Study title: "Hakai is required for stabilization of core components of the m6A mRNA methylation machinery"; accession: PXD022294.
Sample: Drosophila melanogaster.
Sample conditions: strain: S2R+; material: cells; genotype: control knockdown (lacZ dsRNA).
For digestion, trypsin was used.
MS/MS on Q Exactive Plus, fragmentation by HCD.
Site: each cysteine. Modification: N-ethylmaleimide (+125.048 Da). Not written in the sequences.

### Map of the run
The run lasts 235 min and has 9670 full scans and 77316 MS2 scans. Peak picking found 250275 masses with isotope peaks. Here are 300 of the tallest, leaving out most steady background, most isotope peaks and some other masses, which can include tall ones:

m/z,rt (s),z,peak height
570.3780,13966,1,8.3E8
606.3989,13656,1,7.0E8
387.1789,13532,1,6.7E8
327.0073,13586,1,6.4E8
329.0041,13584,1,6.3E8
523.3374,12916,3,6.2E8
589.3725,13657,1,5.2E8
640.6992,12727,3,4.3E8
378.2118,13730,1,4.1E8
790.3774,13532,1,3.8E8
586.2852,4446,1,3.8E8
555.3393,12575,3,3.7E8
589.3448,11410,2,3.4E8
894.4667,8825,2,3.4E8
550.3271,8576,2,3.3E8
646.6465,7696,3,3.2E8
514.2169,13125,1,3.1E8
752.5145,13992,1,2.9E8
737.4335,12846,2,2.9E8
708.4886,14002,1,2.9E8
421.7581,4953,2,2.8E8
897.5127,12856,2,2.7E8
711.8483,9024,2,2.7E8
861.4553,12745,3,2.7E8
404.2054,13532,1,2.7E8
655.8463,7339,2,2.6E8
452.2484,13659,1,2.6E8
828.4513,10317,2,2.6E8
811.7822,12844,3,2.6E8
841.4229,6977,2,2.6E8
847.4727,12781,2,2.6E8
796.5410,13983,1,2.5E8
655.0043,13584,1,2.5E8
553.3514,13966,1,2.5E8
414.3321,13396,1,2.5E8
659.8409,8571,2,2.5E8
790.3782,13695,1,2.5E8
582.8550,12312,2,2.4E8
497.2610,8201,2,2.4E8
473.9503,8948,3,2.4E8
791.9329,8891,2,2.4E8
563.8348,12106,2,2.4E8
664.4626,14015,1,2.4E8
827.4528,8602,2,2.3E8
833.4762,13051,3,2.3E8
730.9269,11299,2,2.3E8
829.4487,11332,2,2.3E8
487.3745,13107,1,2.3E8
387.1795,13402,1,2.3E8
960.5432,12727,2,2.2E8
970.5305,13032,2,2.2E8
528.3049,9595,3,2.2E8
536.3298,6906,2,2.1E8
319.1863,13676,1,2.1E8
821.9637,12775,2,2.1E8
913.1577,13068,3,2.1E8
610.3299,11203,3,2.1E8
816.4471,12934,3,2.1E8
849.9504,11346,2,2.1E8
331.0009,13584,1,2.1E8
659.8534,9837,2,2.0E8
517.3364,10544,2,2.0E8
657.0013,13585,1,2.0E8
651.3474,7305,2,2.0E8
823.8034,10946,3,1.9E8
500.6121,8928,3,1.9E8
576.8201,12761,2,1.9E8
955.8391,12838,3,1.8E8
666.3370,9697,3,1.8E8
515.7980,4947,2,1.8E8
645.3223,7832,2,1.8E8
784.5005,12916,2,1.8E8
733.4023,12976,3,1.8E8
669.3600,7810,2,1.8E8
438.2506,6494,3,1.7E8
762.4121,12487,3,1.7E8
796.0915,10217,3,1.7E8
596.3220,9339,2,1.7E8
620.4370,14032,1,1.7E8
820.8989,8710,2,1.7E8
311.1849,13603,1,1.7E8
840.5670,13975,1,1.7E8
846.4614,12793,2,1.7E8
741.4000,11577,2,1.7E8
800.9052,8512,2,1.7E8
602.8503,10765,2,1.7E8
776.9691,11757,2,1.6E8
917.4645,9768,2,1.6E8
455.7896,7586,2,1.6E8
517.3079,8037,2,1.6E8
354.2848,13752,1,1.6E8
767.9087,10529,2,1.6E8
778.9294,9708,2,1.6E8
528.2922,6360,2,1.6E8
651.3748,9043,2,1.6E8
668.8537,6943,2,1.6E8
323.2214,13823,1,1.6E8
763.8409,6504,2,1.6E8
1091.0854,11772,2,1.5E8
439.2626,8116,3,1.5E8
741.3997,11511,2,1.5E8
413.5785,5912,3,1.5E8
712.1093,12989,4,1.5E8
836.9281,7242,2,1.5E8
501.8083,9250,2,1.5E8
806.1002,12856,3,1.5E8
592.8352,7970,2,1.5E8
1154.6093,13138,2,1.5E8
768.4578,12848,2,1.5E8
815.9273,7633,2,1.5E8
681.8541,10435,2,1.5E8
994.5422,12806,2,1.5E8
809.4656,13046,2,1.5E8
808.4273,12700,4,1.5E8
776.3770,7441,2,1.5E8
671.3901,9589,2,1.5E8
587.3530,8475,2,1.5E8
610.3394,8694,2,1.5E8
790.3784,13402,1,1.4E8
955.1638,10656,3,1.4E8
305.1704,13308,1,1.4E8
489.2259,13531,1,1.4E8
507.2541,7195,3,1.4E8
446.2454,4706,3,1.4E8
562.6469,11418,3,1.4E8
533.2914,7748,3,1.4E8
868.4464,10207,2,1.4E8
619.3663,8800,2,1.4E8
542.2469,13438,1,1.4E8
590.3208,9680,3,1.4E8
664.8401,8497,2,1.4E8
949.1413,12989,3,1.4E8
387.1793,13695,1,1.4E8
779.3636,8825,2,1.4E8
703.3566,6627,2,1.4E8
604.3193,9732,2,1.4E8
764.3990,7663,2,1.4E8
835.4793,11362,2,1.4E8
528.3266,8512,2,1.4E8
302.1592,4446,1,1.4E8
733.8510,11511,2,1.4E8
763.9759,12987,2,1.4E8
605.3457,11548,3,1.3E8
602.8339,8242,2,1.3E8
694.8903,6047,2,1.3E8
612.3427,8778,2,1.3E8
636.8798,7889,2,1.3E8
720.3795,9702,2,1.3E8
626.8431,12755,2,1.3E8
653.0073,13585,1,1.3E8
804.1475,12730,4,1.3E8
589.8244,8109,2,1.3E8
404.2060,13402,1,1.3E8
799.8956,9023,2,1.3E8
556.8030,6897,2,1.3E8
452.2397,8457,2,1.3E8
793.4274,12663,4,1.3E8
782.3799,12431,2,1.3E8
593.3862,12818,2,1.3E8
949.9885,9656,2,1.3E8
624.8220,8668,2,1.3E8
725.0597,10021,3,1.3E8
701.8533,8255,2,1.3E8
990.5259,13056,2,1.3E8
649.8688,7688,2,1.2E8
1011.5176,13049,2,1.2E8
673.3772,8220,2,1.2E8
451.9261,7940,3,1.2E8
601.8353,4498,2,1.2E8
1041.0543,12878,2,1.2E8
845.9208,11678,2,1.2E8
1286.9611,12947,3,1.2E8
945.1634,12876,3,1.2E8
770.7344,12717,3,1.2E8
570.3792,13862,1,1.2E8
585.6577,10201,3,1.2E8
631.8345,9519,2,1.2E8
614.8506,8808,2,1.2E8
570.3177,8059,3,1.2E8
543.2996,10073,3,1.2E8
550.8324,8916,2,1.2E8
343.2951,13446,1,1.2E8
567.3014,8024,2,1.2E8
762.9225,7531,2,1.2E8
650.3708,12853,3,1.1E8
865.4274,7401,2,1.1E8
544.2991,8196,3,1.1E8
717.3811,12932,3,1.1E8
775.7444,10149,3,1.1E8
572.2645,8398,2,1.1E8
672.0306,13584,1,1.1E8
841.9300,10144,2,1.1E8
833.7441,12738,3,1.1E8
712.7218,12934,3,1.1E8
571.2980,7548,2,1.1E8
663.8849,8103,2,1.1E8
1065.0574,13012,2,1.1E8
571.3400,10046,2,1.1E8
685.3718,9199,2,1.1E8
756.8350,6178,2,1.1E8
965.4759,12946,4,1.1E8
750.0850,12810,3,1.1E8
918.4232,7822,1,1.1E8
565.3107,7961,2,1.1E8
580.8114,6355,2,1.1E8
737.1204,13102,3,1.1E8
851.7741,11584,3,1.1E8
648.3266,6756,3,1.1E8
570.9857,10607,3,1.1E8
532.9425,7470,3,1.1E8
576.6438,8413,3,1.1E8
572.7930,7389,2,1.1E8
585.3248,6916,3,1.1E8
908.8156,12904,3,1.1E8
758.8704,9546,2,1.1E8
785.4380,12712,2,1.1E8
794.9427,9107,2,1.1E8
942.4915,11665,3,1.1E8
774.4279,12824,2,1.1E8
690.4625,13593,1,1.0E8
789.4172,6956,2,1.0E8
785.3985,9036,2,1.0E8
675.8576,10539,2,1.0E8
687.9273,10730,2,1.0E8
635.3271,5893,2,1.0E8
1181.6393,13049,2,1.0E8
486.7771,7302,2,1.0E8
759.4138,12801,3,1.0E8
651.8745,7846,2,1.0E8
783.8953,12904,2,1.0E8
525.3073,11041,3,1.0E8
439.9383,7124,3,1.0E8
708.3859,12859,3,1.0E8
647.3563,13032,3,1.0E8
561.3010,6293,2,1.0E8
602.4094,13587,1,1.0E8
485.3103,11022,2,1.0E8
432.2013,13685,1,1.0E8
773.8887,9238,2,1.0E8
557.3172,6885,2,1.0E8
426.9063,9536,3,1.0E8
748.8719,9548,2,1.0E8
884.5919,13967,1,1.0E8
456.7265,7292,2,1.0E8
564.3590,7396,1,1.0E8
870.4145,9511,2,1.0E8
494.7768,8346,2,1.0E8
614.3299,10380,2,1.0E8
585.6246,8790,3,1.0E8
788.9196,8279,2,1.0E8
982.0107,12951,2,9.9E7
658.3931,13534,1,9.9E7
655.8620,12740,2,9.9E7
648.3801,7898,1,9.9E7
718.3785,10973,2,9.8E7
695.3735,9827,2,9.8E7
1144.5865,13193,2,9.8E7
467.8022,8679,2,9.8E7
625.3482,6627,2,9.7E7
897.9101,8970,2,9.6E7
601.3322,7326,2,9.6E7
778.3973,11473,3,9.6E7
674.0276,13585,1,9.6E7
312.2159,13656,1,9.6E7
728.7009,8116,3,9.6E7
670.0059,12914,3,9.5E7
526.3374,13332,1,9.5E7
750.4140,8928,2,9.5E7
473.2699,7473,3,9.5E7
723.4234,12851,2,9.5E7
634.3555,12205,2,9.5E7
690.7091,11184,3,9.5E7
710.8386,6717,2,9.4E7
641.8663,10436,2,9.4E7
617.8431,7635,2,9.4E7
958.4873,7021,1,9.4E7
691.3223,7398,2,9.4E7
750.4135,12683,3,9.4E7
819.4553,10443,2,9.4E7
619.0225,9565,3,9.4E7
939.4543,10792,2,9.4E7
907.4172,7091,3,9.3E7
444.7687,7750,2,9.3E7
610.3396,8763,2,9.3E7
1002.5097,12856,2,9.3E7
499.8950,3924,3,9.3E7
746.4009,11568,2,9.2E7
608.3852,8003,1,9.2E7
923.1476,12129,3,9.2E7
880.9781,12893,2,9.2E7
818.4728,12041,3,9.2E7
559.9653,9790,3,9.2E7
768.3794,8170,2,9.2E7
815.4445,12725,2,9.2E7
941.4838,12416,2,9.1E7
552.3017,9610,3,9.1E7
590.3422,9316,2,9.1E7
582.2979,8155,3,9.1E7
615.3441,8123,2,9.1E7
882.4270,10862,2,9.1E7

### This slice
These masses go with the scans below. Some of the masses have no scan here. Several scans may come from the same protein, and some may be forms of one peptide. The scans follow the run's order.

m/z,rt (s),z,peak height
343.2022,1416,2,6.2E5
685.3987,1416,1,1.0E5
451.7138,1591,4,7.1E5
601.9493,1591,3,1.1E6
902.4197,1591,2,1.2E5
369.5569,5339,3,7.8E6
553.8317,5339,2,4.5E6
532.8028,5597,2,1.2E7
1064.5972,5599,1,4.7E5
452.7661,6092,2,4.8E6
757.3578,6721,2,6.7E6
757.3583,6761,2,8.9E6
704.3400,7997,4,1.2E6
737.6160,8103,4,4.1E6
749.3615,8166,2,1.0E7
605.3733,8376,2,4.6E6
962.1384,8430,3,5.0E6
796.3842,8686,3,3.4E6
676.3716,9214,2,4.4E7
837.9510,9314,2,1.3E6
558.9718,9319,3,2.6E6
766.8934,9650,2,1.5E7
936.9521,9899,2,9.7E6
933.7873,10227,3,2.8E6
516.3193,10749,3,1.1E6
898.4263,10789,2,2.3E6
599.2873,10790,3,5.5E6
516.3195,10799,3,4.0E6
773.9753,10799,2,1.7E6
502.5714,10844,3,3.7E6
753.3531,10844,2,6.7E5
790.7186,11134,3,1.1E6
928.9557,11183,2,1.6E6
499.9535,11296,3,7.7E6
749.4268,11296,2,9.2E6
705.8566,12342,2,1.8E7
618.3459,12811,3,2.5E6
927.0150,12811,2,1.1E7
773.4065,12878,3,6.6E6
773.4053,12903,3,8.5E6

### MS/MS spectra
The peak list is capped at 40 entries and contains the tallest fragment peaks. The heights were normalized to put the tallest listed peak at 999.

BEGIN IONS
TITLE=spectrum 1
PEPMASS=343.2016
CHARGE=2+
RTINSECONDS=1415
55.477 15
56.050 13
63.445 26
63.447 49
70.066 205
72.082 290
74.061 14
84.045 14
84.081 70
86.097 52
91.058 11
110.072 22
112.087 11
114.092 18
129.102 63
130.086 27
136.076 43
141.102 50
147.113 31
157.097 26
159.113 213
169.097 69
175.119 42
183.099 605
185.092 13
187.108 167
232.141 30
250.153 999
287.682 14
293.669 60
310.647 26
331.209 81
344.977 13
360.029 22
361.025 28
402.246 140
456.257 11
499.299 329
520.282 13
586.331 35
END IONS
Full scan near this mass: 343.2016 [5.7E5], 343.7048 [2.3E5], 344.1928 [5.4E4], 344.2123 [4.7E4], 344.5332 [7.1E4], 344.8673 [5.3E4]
Fragment assignments:
imm. P 70.066
imm. V 72.082
imm. R-NH3 112.087
int(VG-CO) 129.102
int(VG) 157.097
a2 159.113
b2-H2O 169.097
y1 175.119
int(SP) 185.092
b2 187.108
y2 232.141
y5++ 250.153
y6++ 293.669
y3 331.209
y4 402.246
y5 499.299
y6 586.331
Call: VSPAVGR
Confidence: secure, 99%

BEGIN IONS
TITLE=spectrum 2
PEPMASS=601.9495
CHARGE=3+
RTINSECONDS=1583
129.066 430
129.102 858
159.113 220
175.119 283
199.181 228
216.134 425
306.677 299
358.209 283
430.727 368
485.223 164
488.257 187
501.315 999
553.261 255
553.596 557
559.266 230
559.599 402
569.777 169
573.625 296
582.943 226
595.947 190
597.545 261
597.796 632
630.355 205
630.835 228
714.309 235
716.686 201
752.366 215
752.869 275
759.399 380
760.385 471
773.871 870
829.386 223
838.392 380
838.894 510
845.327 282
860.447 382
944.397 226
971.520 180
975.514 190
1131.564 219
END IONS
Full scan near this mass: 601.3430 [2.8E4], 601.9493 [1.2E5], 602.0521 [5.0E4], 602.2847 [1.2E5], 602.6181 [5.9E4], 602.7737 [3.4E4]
Fragment assignments:
b2 129.066
y1 175.119
y5-H2O++ 306.677
y7++ 430.727
y4 501.315
y15+++ 559.266
y15+++ 13C 559.599
y16+++ 582.943
parent-H2O+++ 595.947
y5 630.355
y6 759.399
y14++ 773.871
y15-H2O++ 829.386
y15++ 838.392
y15++ 13C 838.894
b9 845.327
y7 860.447
b10 944.397
y10 1131.564
Call: GAEGDDKGDVTEEPTKR
Confidence: secure, 99%

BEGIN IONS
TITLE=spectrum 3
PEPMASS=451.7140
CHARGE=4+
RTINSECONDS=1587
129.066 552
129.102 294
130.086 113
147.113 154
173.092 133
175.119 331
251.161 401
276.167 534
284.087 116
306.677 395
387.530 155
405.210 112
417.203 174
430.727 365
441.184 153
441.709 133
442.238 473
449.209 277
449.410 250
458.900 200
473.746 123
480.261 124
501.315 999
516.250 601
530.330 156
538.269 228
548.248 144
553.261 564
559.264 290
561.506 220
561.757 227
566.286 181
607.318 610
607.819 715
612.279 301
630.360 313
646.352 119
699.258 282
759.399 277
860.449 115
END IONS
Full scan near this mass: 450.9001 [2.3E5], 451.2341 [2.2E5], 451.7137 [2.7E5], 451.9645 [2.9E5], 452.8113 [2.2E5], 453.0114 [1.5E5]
Same neutral mass as scan 2, in a different charge state and at about the same time. The peaks in common include scan 2's b2, y1, y4, y5, y6, y7, y7++ and y15+++.
Fragment assignments:
b2 129.066
y1 175.119
y4++ 251.161
y5-H2O++ 306.677
y7++ 430.727
y12+++ 458.900
y8++ 480.261
y4 501.315
y14+++ 516.250
y15+++ 559.264
y10++ 566.286
y5 630.360
y6 759.399
y7 860.449
Call: GAEGDDKGDVTEEPTKR
Confidence: secure, 99%

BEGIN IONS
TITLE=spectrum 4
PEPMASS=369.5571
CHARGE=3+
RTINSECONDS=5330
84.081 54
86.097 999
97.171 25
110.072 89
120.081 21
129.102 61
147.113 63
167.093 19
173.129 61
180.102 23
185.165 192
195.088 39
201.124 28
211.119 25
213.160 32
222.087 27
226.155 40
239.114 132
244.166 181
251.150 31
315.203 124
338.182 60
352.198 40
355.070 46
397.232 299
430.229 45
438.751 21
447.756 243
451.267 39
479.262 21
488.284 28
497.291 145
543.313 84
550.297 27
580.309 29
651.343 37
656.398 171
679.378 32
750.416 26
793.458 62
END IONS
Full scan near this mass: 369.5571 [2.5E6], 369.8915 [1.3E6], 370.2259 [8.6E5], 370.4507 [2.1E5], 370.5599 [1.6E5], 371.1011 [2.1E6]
Fragment assignments:
imm. K-NH3 84.081
imm. L/I 86.097
imm. H 110.072
y1-H2O 129.102
y1 147.113
int(VT-CO) 173.129
a2 185.165
int(VT) 201.124
int(TH-CO) 211.119
b2 213.160
y2-H2O 226.155
int(TH) 239.114
y2 244.166
int(HL) 251.150
y3 315.203
int(VTH) 338.182
int(THL) 352.198
y7++ 397.232
y4 430.229
y8-H2O++ 438.751
y8++ 447.756
b4 451.267
int(HLLD) 479.262
y9-H2O++ 488.284
y9++ 497.291
y5 543.313
y6 656.398
y7 793.458
Call: IVTHLLDAPK
Confidence: secure, 99%

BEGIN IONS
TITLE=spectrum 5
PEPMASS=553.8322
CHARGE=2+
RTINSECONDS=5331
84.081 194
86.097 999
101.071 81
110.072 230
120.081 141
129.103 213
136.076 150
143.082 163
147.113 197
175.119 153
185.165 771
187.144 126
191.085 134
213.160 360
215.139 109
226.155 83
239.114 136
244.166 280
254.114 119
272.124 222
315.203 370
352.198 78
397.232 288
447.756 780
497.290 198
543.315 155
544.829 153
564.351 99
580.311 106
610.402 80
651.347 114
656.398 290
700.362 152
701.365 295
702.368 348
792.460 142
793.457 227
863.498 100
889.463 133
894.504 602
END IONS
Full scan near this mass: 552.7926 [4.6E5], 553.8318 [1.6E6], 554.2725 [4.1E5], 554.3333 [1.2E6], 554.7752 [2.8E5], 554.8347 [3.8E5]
Same neutral mass as scan 4, at another charge and at about the same time. Recurring here: scan 4's y2, y3, y5, y6, y7, y7++, y8++ and y9++.
Fragment assignments:
imm. K-NH3 84.081
imm. L/I 86.097
imm. H 110.072
y1-H2O 129.103
y1 147.113
a2 185.165
b2 213.160
y2-H2O 226.155
int(TH) 239.114
y2 244.166
y3 315.203
int(THL) 352.198
y7++ 397.232
y8++ 447.756
y9++ 497.290
y5 543.315
parent-H2O++ 544.829
b5 564.351
y6 656.398
b7 792.460
y7 793.457
b8 863.498
y8 894.504
Call: IVTHLLDAPK
Confidence: secure, 99%

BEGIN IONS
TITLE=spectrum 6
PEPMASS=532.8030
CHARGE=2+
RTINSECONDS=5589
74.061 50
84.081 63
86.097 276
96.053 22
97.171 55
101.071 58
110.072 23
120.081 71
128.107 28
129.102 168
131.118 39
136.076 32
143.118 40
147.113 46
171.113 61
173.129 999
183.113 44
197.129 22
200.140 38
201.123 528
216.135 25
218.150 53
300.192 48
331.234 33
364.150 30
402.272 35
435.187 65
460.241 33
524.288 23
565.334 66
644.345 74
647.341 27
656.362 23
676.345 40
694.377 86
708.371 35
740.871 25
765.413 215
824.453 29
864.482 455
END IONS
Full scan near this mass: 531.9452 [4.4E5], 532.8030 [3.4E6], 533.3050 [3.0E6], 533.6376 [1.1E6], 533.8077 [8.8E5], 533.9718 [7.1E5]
Fragment assignments:
a1 74.061
imm. K-NH3 84.081
imm. L/I 86.097
y1-H2O 129.102
imm. Y 136.076
int(VA-CO) 143.118
y1 147.113
int(VA) 171.113
a2 173.129
b2-H2O 183.113
y2-H2O 200.140
b2 201.123
y2 218.150
b3 300.192
y3 331.234
int(AEY) 364.150
y4 402.272
int(AEYA) 435.187
parent-NH3++ 524.288
y5 565.334
y6 694.377
y7 765.413
y8 864.482
Call: TVVAEYAIAK
Confidence: secure, 99%

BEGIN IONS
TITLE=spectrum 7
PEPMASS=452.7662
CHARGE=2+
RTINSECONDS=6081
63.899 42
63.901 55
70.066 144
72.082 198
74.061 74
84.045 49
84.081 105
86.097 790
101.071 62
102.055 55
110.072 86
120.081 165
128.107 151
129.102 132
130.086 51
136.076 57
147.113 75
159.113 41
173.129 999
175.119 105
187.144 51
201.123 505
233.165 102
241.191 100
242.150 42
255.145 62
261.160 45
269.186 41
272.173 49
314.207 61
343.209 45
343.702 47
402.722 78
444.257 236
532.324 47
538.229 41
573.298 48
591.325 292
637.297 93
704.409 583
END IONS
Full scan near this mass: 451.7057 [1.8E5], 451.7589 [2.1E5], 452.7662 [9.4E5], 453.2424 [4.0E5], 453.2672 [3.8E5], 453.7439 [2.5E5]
Fragment assignments:
imm. P 70.066
imm. V 72.082
a1 74.061
imm. L/I 86.097
imm. F 120.081
a2 173.129
y1 175.119
b2 201.123
int(LF-CO) 233.165
y2-NH3 255.145
int(LF) 261.160
y2 272.173
b3 314.207
y3 343.209
y6-H2O++ 343.702
y4 444.257
y5 591.325
y6 704.409
Call: TVLFTAPR
Confidence: secure, 99%

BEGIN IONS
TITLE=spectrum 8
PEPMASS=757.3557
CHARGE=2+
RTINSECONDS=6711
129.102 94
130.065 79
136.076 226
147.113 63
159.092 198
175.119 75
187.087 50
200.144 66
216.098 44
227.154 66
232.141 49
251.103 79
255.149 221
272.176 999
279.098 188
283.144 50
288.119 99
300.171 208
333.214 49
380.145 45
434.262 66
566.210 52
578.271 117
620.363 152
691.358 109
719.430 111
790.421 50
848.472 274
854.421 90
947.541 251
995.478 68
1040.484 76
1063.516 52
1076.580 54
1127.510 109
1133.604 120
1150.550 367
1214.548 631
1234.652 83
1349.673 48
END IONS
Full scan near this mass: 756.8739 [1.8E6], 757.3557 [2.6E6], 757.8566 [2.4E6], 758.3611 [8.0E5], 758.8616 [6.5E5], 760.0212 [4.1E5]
Fragment assignments:
imm. Y 136.076
imm. W 159.092
y1 175.119
y2 232.141
a2 272.176
b2 300.171
y5 578.271
y6 691.358
y7-CH4SO 790.421
y7 854.421
y9 1040.484
y10-CH4SO 1063.516
y10 1127.510
y11-CH4SO 1150.550
y11 1214.548
Call: WISSGEYIQM[Oxidation]AGR
Confidence: secure, 99%

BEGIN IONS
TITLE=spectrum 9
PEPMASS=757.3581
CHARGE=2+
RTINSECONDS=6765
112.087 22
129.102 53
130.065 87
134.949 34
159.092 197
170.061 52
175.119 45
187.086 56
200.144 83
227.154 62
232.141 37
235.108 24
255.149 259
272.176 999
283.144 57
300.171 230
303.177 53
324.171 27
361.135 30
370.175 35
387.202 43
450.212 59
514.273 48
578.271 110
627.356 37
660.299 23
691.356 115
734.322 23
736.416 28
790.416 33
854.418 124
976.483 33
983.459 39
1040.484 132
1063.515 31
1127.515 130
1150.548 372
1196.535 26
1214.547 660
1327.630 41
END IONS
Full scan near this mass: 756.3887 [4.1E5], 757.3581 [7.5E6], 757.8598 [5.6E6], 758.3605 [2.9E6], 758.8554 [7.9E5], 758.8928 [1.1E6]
Same precursor as scan 8. Shared peaks include that scan's y1, y2, y5, y6, y7, y9, y10 and y11.
Fragment assignments:
imm. R-NH3 112.087
imm. W 159.092
y1 175.119
y2 232.141
a2 272.176
b2 300.171
y3 303.177
int(SSGE) 361.135
b3 387.202
y4 450.212
y5-CH4SO 514.273
y5 578.271
y6-CH4SO 627.356
b6 660.299
y6 691.356
y7-CH4SO 790.416
y7 854.418
y9-CH4SO 976.483
y8 983.459
y9 1040.484
y10-CH4SO 1063.515
y10 1127.515
y11-CH4SO 1150.548
y11-H2O 1196.535
y11 1214.547
y12 1327.630
Call: WISSGEYIQM[Oxidation]AGR
Confidence: secure, 99%

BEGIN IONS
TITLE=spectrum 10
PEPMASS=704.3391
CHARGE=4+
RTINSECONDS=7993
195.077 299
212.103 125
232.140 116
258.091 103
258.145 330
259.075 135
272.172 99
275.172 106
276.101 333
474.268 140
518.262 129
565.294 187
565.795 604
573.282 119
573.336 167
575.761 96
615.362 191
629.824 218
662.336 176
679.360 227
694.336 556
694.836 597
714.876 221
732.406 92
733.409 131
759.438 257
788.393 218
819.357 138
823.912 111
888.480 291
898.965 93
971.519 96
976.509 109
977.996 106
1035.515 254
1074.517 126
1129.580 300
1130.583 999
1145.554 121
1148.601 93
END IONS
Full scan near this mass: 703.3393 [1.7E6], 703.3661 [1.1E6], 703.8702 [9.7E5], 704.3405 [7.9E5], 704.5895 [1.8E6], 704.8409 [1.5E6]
Fragment assignments:
y2-NH3 258.145
y2 275.172
y12++ 573.282
b10-H2O++ 575.761
y13++ 629.824
y14++ 679.360
y15++ 714.876
y16++ 788.393
b7 819.357
y17++ 823.912
y11 1074.517
y12 1145.554
Call: GQFKEDNFTTAM[Oxidation]AVLANAGEAGKGDQK
Confidence: probable, 90%

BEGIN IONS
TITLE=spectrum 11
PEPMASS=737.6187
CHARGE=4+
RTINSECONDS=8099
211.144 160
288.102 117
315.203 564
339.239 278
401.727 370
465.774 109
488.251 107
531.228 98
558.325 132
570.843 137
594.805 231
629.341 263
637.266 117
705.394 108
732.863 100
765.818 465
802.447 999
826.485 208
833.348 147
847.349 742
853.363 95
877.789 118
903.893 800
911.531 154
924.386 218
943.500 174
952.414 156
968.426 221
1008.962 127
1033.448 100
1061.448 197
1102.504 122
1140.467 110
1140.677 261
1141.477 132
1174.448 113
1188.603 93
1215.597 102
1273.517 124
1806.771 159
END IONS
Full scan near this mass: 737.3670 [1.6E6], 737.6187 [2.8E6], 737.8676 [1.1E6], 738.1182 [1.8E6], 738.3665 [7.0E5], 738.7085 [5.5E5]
Fragment assignments:
int(IP) 211.144
a2 288.102
y3 315.203
int(PLK) 339.239
y8++ 401.727
y9++ 465.774
int(PFSGV) 488.251
b9++ 531.228
y6 558.325
y11++ 570.843
y17+++ 629.341
b11++ 637.266
y7 705.394
parent-H2O++++ 732.863
b13++ 765.818
y8 802.447
b14++ 847.349
y24+++ 877.789
b15++ 903.893
b8 924.386
y17++ 943.500
b16++ 952.414
b17++ 1008.962
a9 1033.448
b9 1061.448
y11 1140.677
b11 1273.517
b15 1806.771
Call: SCTHEVAAHPDQEYIPLKPFSGVPAK via the M+1 peak
Confidence: secure, 99%

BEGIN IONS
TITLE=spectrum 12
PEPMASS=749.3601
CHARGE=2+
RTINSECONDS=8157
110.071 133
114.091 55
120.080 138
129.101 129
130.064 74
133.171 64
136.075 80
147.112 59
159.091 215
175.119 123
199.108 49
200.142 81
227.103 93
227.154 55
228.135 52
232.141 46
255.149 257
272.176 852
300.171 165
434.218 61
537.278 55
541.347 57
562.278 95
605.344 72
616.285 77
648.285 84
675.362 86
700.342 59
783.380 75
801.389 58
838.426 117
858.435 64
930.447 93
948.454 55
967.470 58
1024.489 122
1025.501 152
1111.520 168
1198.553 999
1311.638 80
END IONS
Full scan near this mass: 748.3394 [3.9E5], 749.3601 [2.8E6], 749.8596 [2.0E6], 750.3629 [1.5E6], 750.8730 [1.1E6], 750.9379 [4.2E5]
Compared with scan 8, the neutral mass is about 15.99 Da lighter. Recurring here: that scan's b2, y1 and y2. Shifted by that mass: scan 8's y5 to 562.278, y6 to 675.362, y7 to 838.426, y9 to 1024.489, y10 to 1111.520.
Fragment assignments:
imm. Y 136.075
imm. W 159.091
y1 175.119
y2 232.141
a2 272.176
b2 300.171
y4 434.218
y5 562.278
y6 675.362
y7 838.426
y8 967.470
y9 1024.489
y9 13C 1025.501
y10 1111.520
y11 1198.553
y12 1311.638
Call: WISSGEYIQMAGR
Confidence: secure, 99%
Another precursor seems to contribute: NTIHAYTFPEM[Oxidation]DSDGILM[Oxidation]R [z=3] - b5 537.278, y5 605.344, b6 700.342, b7 801.389, b8 948.454

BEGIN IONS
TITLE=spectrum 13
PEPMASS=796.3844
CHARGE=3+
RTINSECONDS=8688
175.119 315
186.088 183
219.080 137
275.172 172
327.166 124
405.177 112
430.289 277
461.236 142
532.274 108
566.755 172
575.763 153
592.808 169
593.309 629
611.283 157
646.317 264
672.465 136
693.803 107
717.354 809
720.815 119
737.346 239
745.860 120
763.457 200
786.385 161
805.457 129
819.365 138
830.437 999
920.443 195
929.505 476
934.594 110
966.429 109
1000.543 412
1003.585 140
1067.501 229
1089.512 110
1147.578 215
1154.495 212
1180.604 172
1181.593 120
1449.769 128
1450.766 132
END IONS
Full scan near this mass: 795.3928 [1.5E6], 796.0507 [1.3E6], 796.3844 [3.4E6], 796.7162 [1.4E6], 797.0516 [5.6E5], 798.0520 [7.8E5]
Fragment assignments:
b2 186.088
int(AM[Oxidation]) 219.080
y3 275.172
y5 461.236
y6 532.274
b10-H2O++ 575.763
b11-H2O++ 611.283
y7 646.317
b12++ 693.803
y8 717.354
b13-NH3++ 720.815
b7 819.365
y9 830.437
y10 929.505
b8 966.429
y11 1000.543
y12 1147.578
Call: GQFKEDNFTTAM[Oxidation]AVLANAGEAGK via the M+1 peak
Confidence: secure, 99%

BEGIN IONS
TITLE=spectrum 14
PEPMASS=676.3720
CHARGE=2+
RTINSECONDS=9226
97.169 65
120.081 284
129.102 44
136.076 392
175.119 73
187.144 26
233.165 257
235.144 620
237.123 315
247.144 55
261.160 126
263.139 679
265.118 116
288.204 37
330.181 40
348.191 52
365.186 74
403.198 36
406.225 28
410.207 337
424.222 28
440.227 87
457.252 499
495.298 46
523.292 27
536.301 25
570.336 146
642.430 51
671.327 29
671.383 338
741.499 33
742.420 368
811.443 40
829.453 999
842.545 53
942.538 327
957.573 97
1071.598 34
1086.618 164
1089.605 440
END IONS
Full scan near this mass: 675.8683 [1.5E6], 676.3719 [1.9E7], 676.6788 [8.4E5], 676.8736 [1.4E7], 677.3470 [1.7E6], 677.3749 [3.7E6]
Fragment assignments:
imm. F 120.081
imm. Y 136.076
y1 175.119
int(FL-CO) 233.165
a2 235.144
int(VF) 247.144
int(FL) 261.160
b2 263.139
int(FLS-H2O) 330.181
int(FLS) 348.191
y8-H2O++ 406.225
b3 410.207
y4-NH3 440.227
y4 457.252
a4 495.298
b4 523.292
y10-H2O++ 536.301
y5 570.336
y6 671.383
y7 742.420
y8-H2O 811.443
y8 829.453
y9 942.538
y10-H2O 1071.598
y10 1089.605
Call: YVFLSATIPNAR
Confidence: secure, 99%

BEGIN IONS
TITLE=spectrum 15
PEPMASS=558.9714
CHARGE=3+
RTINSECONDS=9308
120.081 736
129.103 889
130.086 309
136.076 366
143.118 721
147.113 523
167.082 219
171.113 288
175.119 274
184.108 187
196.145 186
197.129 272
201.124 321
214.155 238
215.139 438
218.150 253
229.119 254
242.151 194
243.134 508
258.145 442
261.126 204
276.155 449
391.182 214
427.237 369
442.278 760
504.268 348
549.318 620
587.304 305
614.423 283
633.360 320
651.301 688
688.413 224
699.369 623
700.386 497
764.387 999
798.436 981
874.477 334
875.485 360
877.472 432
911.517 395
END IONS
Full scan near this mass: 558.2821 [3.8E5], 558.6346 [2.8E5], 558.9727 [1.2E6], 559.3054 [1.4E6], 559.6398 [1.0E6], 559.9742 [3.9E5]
Fragment assignments:
y1-H2O 129.103
y1-NH3 130.086
a2 143.118
y1 147.113
b2 171.113
int(LD-CO) 201.124
int(LD) 229.119
a3 258.145
int(LM[Oxidation]) 261.126
y2 276.155
y3 391.182
y4 504.268
y5-CH4SO 587.304
y5 651.301
b7 699.369
b13++ 700.386
y6 764.387
b8 798.436
y7 877.472
b9 911.517
Call: GLDDKGIVILM[Oxidation]IDEK
Confidence: secure, 99%

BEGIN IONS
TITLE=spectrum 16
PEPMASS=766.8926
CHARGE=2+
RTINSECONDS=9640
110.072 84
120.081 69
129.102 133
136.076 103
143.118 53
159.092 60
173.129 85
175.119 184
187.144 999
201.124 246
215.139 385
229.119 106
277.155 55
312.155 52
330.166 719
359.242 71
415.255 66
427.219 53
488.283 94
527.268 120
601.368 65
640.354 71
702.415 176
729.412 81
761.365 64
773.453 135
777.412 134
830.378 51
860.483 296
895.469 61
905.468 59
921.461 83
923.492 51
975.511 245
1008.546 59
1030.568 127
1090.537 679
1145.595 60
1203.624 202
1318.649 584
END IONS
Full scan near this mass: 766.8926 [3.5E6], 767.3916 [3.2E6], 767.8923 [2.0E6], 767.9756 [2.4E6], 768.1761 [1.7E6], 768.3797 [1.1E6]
Fragment assignments:
y1 175.119
a2 187.144
int(LD-CO) 201.124
b2 215.139
int(LD) 229.119
b3-H2O 312.155
b3 330.166
y3 359.242
y4 488.283
y5 601.368
y6 702.415
y7 773.453
y8 860.483
y9 975.511
y10 1090.537
y11 1203.624
y12 1318.649
Call: TLDIDDSATLEALR
Confidence: secure, 99%

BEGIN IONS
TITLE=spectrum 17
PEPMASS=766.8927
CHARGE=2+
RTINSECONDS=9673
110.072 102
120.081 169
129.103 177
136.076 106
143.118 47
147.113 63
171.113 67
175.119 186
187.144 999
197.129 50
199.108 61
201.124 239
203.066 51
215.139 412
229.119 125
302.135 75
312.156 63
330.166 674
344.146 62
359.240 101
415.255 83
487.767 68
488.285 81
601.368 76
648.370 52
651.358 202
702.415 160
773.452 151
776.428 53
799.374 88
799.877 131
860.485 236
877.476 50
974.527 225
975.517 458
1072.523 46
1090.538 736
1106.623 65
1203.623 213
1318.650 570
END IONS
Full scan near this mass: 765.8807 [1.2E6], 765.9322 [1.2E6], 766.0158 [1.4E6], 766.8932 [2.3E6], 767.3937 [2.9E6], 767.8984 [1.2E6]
The same precursor as scan 16. Recurring here: scan 16's y5, y6, y7, y8, y9, y10, y11 and y12.
Fragment assignments:
y1 175.119
a2 187.144
b2-H2O 197.129
int(LD-CO) 201.124
int(DS) 203.066
b2 215.139
int(LD) 229.119
b3-H2O 312.156
b3 330.166
int(DID) 344.146
y3 359.240
y4 488.285
y5 601.368
y6 702.415
y7 773.452
y8 860.485
y9 975.517
y10-H2O 1072.523
y10 1090.538
y11 1203.623
y12 1318.650
Call: TLDIDDSATLEALR
Confidence: secure, 99%

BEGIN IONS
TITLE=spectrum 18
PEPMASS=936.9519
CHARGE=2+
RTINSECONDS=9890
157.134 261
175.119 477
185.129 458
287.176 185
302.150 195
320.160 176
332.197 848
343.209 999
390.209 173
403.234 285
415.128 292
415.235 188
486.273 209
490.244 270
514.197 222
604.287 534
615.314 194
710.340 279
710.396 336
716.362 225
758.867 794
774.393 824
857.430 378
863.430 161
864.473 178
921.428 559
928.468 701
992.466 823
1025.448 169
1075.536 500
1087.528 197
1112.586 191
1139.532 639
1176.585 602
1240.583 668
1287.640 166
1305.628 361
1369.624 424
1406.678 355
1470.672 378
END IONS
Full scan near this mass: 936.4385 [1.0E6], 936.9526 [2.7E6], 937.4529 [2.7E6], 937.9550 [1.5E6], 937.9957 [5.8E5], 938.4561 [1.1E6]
Fragment assignments:
a2 157.134
y1 175.119
b2 185.129
int(FAT-H2O) 302.150
int(FAT) 320.160
b3 332.197
y3 343.209
b4 403.234
b5-H2O 486.273
y4 490.244
y5 604.287
b6-H2O 615.314
y7-CH4SO 710.396
b7-H2O 716.362
y7 774.393
y8-CH4SO 857.430
b8-H2O 863.430
y8 921.428
y9-CH4SO 928.468
y9 992.466
y10-CH4SO 1075.536
y10 1139.532
y11-CH4SO 1176.585
y11 1240.583
y12-CH4SO 1305.628
y12 1369.624
y13-CH4SO 1406.678
y13 1470.672
Call: ALFATETFAM[Oxidation]GLNM[Oxidation]PAR
Confidence: secure, 99%

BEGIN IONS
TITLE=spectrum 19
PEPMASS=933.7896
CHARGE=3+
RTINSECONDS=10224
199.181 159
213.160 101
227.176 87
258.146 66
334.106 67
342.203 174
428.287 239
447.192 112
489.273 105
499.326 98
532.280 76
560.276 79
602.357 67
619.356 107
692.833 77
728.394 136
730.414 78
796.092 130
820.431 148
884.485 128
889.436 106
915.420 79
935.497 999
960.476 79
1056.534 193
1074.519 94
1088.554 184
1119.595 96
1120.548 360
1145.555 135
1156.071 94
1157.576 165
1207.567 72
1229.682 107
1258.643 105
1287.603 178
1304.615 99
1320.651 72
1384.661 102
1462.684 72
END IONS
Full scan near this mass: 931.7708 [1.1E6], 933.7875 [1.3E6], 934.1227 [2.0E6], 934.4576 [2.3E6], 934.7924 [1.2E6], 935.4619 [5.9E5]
Fragment assignments:
y2-NH3 258.146
y9 889.436
y10 960.476
y11 1074.519
y12 1145.555
y13 1258.643
Call: GQFKEDNFTTAMAVLANAGEAGKGDQK via the M+1 peak
Confidence: uncertain, 60%

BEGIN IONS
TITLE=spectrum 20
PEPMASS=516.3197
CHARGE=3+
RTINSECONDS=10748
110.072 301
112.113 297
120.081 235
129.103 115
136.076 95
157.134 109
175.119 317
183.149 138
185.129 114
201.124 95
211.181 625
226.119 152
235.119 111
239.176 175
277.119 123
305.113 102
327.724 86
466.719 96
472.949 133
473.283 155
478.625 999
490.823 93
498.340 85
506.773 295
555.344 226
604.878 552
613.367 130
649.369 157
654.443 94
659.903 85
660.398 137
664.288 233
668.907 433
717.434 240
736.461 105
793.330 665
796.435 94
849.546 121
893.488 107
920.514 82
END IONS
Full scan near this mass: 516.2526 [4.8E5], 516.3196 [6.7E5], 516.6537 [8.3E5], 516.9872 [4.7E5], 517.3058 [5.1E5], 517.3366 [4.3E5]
Fragment assignments:
y1 175.119
a2 183.149
y5++ 327.724
y12+++ 478.625
y8++ 490.823
y9++ 555.344
y10++ 604.878
y5 654.443
y11-H2O++ 659.903
y11-NH3++ 660.398
y11++ 668.907
y12++ 717.434
Call: LPQVENVLPLLRR
Confidence: secure, 99%

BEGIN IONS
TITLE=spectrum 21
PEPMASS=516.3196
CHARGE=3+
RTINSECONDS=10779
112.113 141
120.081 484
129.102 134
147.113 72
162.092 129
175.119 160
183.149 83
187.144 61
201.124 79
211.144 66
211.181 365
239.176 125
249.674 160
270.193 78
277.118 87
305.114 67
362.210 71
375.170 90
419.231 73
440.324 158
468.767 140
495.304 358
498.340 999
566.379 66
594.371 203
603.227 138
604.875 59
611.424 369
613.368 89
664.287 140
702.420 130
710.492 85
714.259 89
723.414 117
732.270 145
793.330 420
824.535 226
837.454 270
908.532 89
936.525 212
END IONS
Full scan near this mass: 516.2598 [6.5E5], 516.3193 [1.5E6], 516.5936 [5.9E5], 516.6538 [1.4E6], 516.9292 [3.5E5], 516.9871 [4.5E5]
Fragment assignments:
y1 175.119
int(LP-CO) 183.149
int(LP) 211.144
y4++ 249.674
b2 270.193
b6++ 362.210
b7++ 419.231
b8++ 468.767
b4 495.304
y4 498.340
a5 566.379
b5 594.371
y5 611.424
y6 710.492
b6 723.414
y7 824.535
b7 837.454
a8 908.532
b8 936.525
Call: RLPQVENVLPLLR
Confidence: secure, 99%

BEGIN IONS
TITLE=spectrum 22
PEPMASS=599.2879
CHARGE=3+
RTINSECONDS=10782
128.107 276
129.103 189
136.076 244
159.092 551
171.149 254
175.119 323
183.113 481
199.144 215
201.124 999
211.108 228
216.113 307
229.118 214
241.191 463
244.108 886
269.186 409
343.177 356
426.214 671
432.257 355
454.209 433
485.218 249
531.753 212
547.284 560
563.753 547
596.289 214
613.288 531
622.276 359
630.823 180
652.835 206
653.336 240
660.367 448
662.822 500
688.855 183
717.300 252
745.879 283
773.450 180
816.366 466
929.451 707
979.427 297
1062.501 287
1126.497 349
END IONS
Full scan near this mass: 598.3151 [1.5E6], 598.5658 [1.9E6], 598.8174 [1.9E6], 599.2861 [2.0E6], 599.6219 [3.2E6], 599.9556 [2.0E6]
Fragment assignments:
imm. Y 136.076
imm. W 159.092
y1 175.119
a2 201.124
b2-H2O 211.108
b2 229.118
int(VGW) 343.177
b4-H2O 454.209
y3 485.218
y8-CH4SO++ 531.753
y8++ 563.753
y9++ 613.288
y4 622.276
y10-CH4SO++ 630.823
y10++ 662.822
y7 979.427
y8-CH4SO 1062.501
y8 1126.497
Call: EVGWVVFDEIHYM[Oxidation]R
Confidence: secure, 99%

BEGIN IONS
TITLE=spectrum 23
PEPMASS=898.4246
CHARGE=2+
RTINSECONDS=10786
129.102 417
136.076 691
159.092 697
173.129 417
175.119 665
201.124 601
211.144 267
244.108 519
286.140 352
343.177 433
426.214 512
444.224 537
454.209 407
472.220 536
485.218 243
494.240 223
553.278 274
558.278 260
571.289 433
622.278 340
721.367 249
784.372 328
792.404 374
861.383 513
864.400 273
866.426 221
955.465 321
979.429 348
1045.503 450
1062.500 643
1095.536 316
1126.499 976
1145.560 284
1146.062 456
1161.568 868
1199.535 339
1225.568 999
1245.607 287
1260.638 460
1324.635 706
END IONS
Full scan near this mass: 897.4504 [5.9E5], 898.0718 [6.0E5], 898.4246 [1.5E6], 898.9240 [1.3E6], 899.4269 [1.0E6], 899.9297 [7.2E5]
The same neutral mass as scan 22, at another charge and at about the same time. Recurring here: that scan's y1, y3, y4, y7 and y8.
Fragment assignments:
imm. Y 136.076
imm. W 159.092
y1 175.119
a2 201.124
int(GW) 244.108
b3 286.140
int(VGW) 343.177
a4 444.224
b4-H2O 454.209
b4 472.220
y3 485.218
b5-H2O 553.278
y4-CH4SO 558.278
b5 571.289
y4 622.278
y12++ 784.372
y6 864.400
parent-CH4SO++ 866.426
y7 979.429
y8-CH4SO 1062.500
y8 1126.499
y9-CH4SO 1161.568
y9 1225.568
y10-CH4SO 1260.638
y10 1324.635
Call: EVGWVVFDEIHYM[Oxidation]R
Confidence: secure, 99%

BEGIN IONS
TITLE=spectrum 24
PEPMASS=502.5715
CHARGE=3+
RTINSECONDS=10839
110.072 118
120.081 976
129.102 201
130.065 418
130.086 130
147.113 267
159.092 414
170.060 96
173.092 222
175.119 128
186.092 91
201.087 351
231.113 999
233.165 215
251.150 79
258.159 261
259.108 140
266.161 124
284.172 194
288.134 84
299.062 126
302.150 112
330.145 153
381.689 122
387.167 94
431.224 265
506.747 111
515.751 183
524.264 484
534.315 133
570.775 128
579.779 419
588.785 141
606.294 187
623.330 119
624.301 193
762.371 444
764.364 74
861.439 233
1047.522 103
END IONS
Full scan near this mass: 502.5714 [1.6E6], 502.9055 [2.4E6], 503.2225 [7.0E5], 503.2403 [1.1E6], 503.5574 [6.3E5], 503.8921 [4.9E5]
Fragment assignments:
imm. H 110.072
imm. F 120.081
y1-H2O 129.102
y1-NH3 130.086
y1 147.113
imm. W 159.092
int(AE-CO) 173.092
int(AE) 201.087
a2 231.113
int(HL) 251.150
b2 259.108
y2-H2O 266.161
y2 284.172
a3 302.150
b3 330.145
y5++ 381.689
int(AEW) 387.167
y6++ 431.224
y7-NH3++ 515.751
y7++ 524.264
y4 534.315
y8-H2O++ 579.779
y8++ 588.785
y9++ 624.301
y5 762.371
y6 861.439
y7 1047.522
Call: [Gln->pyro-Glu]-QFAEWVCHLHK
Confidence: secure, 99%

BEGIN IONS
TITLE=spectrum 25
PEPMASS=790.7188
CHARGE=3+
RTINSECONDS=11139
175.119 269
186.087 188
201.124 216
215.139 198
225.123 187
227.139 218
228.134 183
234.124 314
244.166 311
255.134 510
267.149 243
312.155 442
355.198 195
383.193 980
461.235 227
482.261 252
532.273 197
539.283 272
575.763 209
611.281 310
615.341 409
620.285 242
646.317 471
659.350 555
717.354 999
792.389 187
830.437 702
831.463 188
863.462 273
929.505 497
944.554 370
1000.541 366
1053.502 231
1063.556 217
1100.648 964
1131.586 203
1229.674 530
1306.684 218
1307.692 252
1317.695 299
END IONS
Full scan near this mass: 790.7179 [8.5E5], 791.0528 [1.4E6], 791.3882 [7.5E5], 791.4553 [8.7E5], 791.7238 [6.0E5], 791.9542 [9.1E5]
Fragment assignments:
b2 186.087
y5 461.235
y6 532.273
b10-H2O++ 575.763
b11-H2O++ 611.281
b11++ 620.285
y7 646.317
y8 717.354
y9 830.437
y10 929.505
y11 1000.541
y12 1131.586
Call: GQFKEDNFTTAMAVLANAGEAGK
Confidence: probable, 90%

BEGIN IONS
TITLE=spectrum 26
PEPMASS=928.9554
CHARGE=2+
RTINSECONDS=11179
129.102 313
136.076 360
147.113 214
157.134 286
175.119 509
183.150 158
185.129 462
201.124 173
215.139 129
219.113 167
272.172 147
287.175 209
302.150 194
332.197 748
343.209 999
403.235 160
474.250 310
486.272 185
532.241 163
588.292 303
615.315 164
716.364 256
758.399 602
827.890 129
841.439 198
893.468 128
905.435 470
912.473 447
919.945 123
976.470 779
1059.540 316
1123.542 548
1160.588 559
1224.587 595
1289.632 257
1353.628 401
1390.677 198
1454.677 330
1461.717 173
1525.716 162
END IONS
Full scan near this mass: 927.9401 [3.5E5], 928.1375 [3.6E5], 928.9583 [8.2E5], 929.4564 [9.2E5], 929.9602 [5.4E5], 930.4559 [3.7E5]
Against scan 18, the neutral mass is about 15.99 Da lighter. Shared peaks include scan 18's b2, b3, b4, y1 and y3. Shifted by that mass: that scan's y4 to 474.250, y5 to 588.292, y7 to 758.399, y8 to 905.435, y9 to 976.470.
Fragment assignments:
a2 157.134
y1 175.119
b2 185.129
int(FA) 219.113
b3 332.197
y3 343.209
b4 403.235
y4 474.250
b5-H2O 486.272
y5 588.292
b6-H2O 615.315
b7-H2O 716.364
y7 758.399
y15-H2O++ 827.890
y8-CH4SO 841.439
y8 905.435
y9-CH4SO 912.473
parent-H2O++ 919.945
y9 976.470
y10-CH4SO 1059.540
y10 1123.542
y11-CH4SO 1160.588
y11 1224.587
y12-CH4SO 1289.632
y12 1353.628
y13-CH4SO 1390.677
y13 1454.677
y14-CH4SO 1461.717
y14 1525.716
Call: ALFATETFAM[Oxidation]GLNMPAR
Confidence: secure, 99%

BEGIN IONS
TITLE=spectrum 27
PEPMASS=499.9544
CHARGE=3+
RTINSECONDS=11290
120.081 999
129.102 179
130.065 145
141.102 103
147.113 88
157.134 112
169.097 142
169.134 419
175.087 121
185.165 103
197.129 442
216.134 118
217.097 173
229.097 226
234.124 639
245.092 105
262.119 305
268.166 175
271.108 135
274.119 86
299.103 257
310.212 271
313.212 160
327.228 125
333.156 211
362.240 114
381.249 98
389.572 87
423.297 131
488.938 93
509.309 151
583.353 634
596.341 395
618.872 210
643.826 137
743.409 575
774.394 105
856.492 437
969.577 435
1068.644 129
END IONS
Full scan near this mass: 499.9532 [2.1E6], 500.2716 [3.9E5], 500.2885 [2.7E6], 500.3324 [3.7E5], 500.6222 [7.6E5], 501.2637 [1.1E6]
Fragment assignments:
imm. F 120.081
y1-H2O 129.102
int(AP-CO) 141.102
y1 147.113
int(AP) 169.097
int(PV-CO) 169.134
int(PV) 197.129
int(SK) 216.134
a2 234.124
b2-NH3 245.092
b2 262.119
int(APV) 268.166
int(PVI) 310.212
b3 333.156
y3 362.240
int(APVI) 381.249
int(PVII) 423.297
y4 509.309
y10++ 583.353
y5 596.341
y11++ 618.872
y6 743.409
y7 856.492
y8 969.577
y9 1068.644
Call: NFAPVIIFSFSKK
Confidence: secure, 99%

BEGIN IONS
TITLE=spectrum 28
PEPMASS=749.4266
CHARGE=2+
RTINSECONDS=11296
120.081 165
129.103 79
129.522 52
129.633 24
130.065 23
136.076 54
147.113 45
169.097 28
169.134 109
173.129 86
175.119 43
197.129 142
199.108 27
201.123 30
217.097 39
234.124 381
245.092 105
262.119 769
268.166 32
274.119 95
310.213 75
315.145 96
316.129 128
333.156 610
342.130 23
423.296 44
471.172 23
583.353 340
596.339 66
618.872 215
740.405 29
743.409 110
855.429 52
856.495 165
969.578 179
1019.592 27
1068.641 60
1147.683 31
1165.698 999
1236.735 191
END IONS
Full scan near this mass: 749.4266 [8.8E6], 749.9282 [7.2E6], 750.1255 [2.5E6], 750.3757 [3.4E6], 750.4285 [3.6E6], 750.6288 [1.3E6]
The same neutral mass as scan 27, at another charge and at about the same time. The peaks in common include scan 27's y1, y5, y6, y7, y8, y9, y10++ and y11++.
Fragment assignments:
imm. F 120.081
y1-H2O 129.103
y1 147.113
int(AP) 169.097
int(PV-CO) 169.134
int(PV) 197.129
a2 234.124
b2-NH3 245.092
b2 262.119
int(APV) 268.166
int(PVI) 310.213
b3-H2O 315.145
b3-NH3 316.129
b3 333.156
int(PVII) 423.296
y10++ 583.353
y5 596.339
y11++ 618.872
y6 743.409
y7 856.495
y8 969.578
y9 1068.641
y10-H2O 1147.683
y10 1165.698
y11 1236.735
Call: NFAPVIIFSFSKK
Confidence: secure, 99%

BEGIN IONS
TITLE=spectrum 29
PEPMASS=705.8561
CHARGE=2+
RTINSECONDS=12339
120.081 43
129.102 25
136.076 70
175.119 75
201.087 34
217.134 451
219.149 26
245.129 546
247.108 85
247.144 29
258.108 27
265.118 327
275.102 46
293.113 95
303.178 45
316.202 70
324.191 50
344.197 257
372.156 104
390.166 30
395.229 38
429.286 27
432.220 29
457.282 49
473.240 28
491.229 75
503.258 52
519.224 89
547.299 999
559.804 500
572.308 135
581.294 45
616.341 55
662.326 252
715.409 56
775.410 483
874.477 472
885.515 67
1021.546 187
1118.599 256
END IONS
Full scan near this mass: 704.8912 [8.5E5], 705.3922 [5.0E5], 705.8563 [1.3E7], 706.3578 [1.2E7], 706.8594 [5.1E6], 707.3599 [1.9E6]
Fragment assignments:
imm. F 120.081
imm. Y 136.076
y1 175.119
int(PF-CO) 217.134
int(FV-CO) 219.149
int(PF) 245.129
int(FV) 247.144
a2 265.118
b2-H2O 275.102
b2 293.113
y2 303.178
int(PFV) 344.197
b3-H2O 372.156
b3 390.166
int(PFVL) 457.282
int(LDPF) 473.240
b4-H2O 519.224
y4 547.299
y9++ 559.804
int(PFVLD) 572.308
y5 662.326
y6 775.410
y7 874.477
y8 1021.546
y9 1118.599
Call: EYPFVLDPFQR
Confidence: secure, 99%

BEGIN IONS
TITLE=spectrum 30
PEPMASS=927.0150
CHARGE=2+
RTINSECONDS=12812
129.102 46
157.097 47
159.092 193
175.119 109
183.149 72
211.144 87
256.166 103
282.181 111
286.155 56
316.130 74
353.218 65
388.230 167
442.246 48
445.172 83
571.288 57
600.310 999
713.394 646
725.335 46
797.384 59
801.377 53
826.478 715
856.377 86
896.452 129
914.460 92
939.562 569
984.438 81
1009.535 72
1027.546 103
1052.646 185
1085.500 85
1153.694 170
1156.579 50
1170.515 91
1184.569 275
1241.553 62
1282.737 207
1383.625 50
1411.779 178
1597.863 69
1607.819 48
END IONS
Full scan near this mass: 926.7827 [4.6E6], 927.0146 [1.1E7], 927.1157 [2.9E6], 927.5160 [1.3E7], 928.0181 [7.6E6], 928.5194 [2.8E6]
Fragment assignments:
a2 129.102
b2 157.097
imm. W 159.092
y1 175.119
int(LP-CO) 183.149
int(LP) 211.144
b3 256.166
int(VW) 286.155
int(WE) 316.130
y3 388.230
b4 442.246
int(WEE) 445.172
b5 571.288
y5 600.310
y6 713.394
b7 801.377
y7 826.478
b8-H2O 896.452
b8 914.460
y8 939.562
b9-H2O 1009.535
b9 1027.546
y9 1052.646
y10 1153.694
y11 1282.737
y12 1411.779
y13 1597.863
Call: GVVWEETLILLPDNVR
Confidence: secure, 99%

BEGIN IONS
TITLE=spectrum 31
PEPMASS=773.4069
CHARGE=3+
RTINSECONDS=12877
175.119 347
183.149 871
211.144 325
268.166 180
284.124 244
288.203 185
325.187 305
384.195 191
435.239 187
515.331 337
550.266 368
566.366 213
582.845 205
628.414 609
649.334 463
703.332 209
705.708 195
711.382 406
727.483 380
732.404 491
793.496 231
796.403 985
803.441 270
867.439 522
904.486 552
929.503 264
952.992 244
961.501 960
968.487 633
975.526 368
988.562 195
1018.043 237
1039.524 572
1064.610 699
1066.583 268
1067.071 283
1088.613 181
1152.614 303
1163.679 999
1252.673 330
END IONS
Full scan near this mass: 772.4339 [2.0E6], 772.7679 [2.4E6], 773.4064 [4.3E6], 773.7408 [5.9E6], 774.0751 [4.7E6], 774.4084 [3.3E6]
Fragment assignments:
y1 175.119
b3 284.124
y2 288.203
int(PIN) 325.187
y4 515.331
y5 628.414
y18+++ 711.382
y6 727.483
y15++ 904.486
y16-CH4SO++ 929.503
y16-NH3++ 952.992
y16++ 961.501
y8 988.562
y17++ 1018.043
y10 1252.673
Call: ADPINSAFHLTYNM[Oxidation]VLNLLR
Confidence: secure, 99%
Another precursor seems to contribute: KPNLILNVDGVIATAFVDM[Oxidation]LR [z=3] - y3 435.239, y4 550.266, b5 566.366, y5 649.334, b7 793.496, y6 796.403, y7 867.439, y8 968.487, y9 1039.524, b10 1064.610, y10 1152.614, b11 1163.679

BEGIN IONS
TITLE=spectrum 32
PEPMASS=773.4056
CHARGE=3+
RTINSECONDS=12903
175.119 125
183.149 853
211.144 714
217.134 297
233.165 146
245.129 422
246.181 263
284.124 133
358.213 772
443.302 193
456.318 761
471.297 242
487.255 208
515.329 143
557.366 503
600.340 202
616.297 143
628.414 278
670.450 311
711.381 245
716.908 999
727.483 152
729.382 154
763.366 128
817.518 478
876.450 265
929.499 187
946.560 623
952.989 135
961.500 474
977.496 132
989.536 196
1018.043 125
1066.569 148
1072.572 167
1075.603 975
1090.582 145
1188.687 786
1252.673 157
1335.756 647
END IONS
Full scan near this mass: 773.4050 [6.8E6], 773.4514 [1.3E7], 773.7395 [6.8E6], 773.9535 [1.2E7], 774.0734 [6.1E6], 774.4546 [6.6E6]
Same precursor as scan 31 and at about the same time. The peaks in common include that scan's y1, y4, y5, y6, y10, y16++, y17++ and y18+++.
Fragment assignments:
y1 175.119
b3 284.124
y4 515.329
y5 628.414
y18+++ 711.381
y6 727.483
y16-CH4SO++ 929.499
y16-NH3++ 952.989
y16++ 961.500
y17++ 1018.043
y18++ 1066.569
y10 1252.673
Call: ADPINSAFHLTYNM[Oxidation]VLNLLR
Confidence: probable, 90%

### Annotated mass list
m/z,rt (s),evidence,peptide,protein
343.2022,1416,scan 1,VSPAVGR,Mtr4
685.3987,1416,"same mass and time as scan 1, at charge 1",VSPAVGR,Mtr4
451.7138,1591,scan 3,GAEGDDKGDVTEEPTKR,Mtr4
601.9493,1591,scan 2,GAEGDDKGDVTEEPTKR,Mtr4
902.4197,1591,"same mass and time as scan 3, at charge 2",GAEGDDKGDVTEEPTKR,Mtr4
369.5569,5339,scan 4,IVTHLLDAPK,Mtr4
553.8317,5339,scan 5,IVTHLLDAPK,Mtr4
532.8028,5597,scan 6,TVVAEYAIAK,Mtr4
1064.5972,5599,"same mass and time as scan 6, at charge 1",TVVAEYAIAK,Mtr4
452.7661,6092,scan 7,TVLFTAPR,Mtr4
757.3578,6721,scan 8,WISSGEYIQM[Oxidation]AGR,Mtr4
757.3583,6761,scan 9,WISSGEYIQM[Oxidation]AGR,Mtr4
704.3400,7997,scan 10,GQFKEDNFTTAM[Oxidation]AVLANAGEAGKGDQK,Mtr4
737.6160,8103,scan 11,SCTHEVAAHPDQEYIPLKPFSGVPAK via the M+1 peak,Mtr4
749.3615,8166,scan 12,WISSGEYIQMAGR,Mtr4
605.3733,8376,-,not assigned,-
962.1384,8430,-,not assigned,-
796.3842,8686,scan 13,GQFKEDNFTTAM[Oxidation]AVLANAGEAGK via the M+1 peak,Mtr4
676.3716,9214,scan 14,YVFLSATIPNAR,Mtr4
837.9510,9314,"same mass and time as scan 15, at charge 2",GLDDKGIVILM[Oxidation]IDEK,Mtr4
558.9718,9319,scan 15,GLDDKGIVILM[Oxidation]IDEK,Mtr4
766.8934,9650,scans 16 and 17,TLDIDDSATLEALR,Mtr4
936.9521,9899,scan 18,ALFATETFAM[Oxidation]GLNM[Oxidation]PAR,Mtr4
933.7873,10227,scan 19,GQFKEDNFTTAMAVLANAGEAGKGDQK via the M+1 peak (uncertain),"Mtr4, if the peptide is right"
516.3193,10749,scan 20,LPQVENVLPLLRR,Mtr4
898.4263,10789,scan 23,EVGWVVFDEIHYM[Oxidation]R,Mtr4
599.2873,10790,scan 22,EVGWVVFDEIHYM[Oxidation]R,Mtr4
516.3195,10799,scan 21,RLPQVENVLPLLR,Mtr4
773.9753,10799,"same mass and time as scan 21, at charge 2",RLPQVENVLPLLR,Mtr4
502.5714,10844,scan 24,[Gln->pyro-Glu]-QFAEWVCHLHK,Mtr4
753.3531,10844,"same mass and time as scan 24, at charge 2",[Gln->pyro-Glu]-QFAEWVCHLHK,Mtr4
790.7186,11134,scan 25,GQFKEDNFTTAMAVLANAGEAGK,Mtr4
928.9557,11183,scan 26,ALFATETFAM[Oxidation]GLNMPAR,Mtr4
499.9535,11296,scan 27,NFAPVIIFSFSKK,Mtr4
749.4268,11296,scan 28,NFAPVIIFSFSKK,Mtr4
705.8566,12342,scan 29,EYPFVLDPFQR,Mtr4
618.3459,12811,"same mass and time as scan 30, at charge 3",GVVWEETLILLPDNVR,Mtr4
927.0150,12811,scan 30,GVVWEETLILLPDNVR,Mtr4
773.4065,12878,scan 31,ADPINSAFHLTYNM[Oxidation]VLNLLR,Mtr4
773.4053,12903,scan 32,ADPINSAFHLTYNM[Oxidation]VLNLLR,Mtr4

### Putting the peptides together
- Scans 1, 2, 3, 4, 5, 6, 7, 8, 9, 10, 11, 12, 13, 14, 15, 16, 17, 18, 20, 21, 22, 23, 24, 25, 26, 27, 28, 29, 30, 31 and 32: 21 peptides of RNA helicase (Mtr4, Q9Y134). These scans cover residues 56-72, 95-108, 111-157, 180-189, 257-270, 275-313, 348-374, 401-413, 453-466, 494-518, 527-539, 544-565 and 572-591 of its 1055 residues. Scan 19 may belong here too.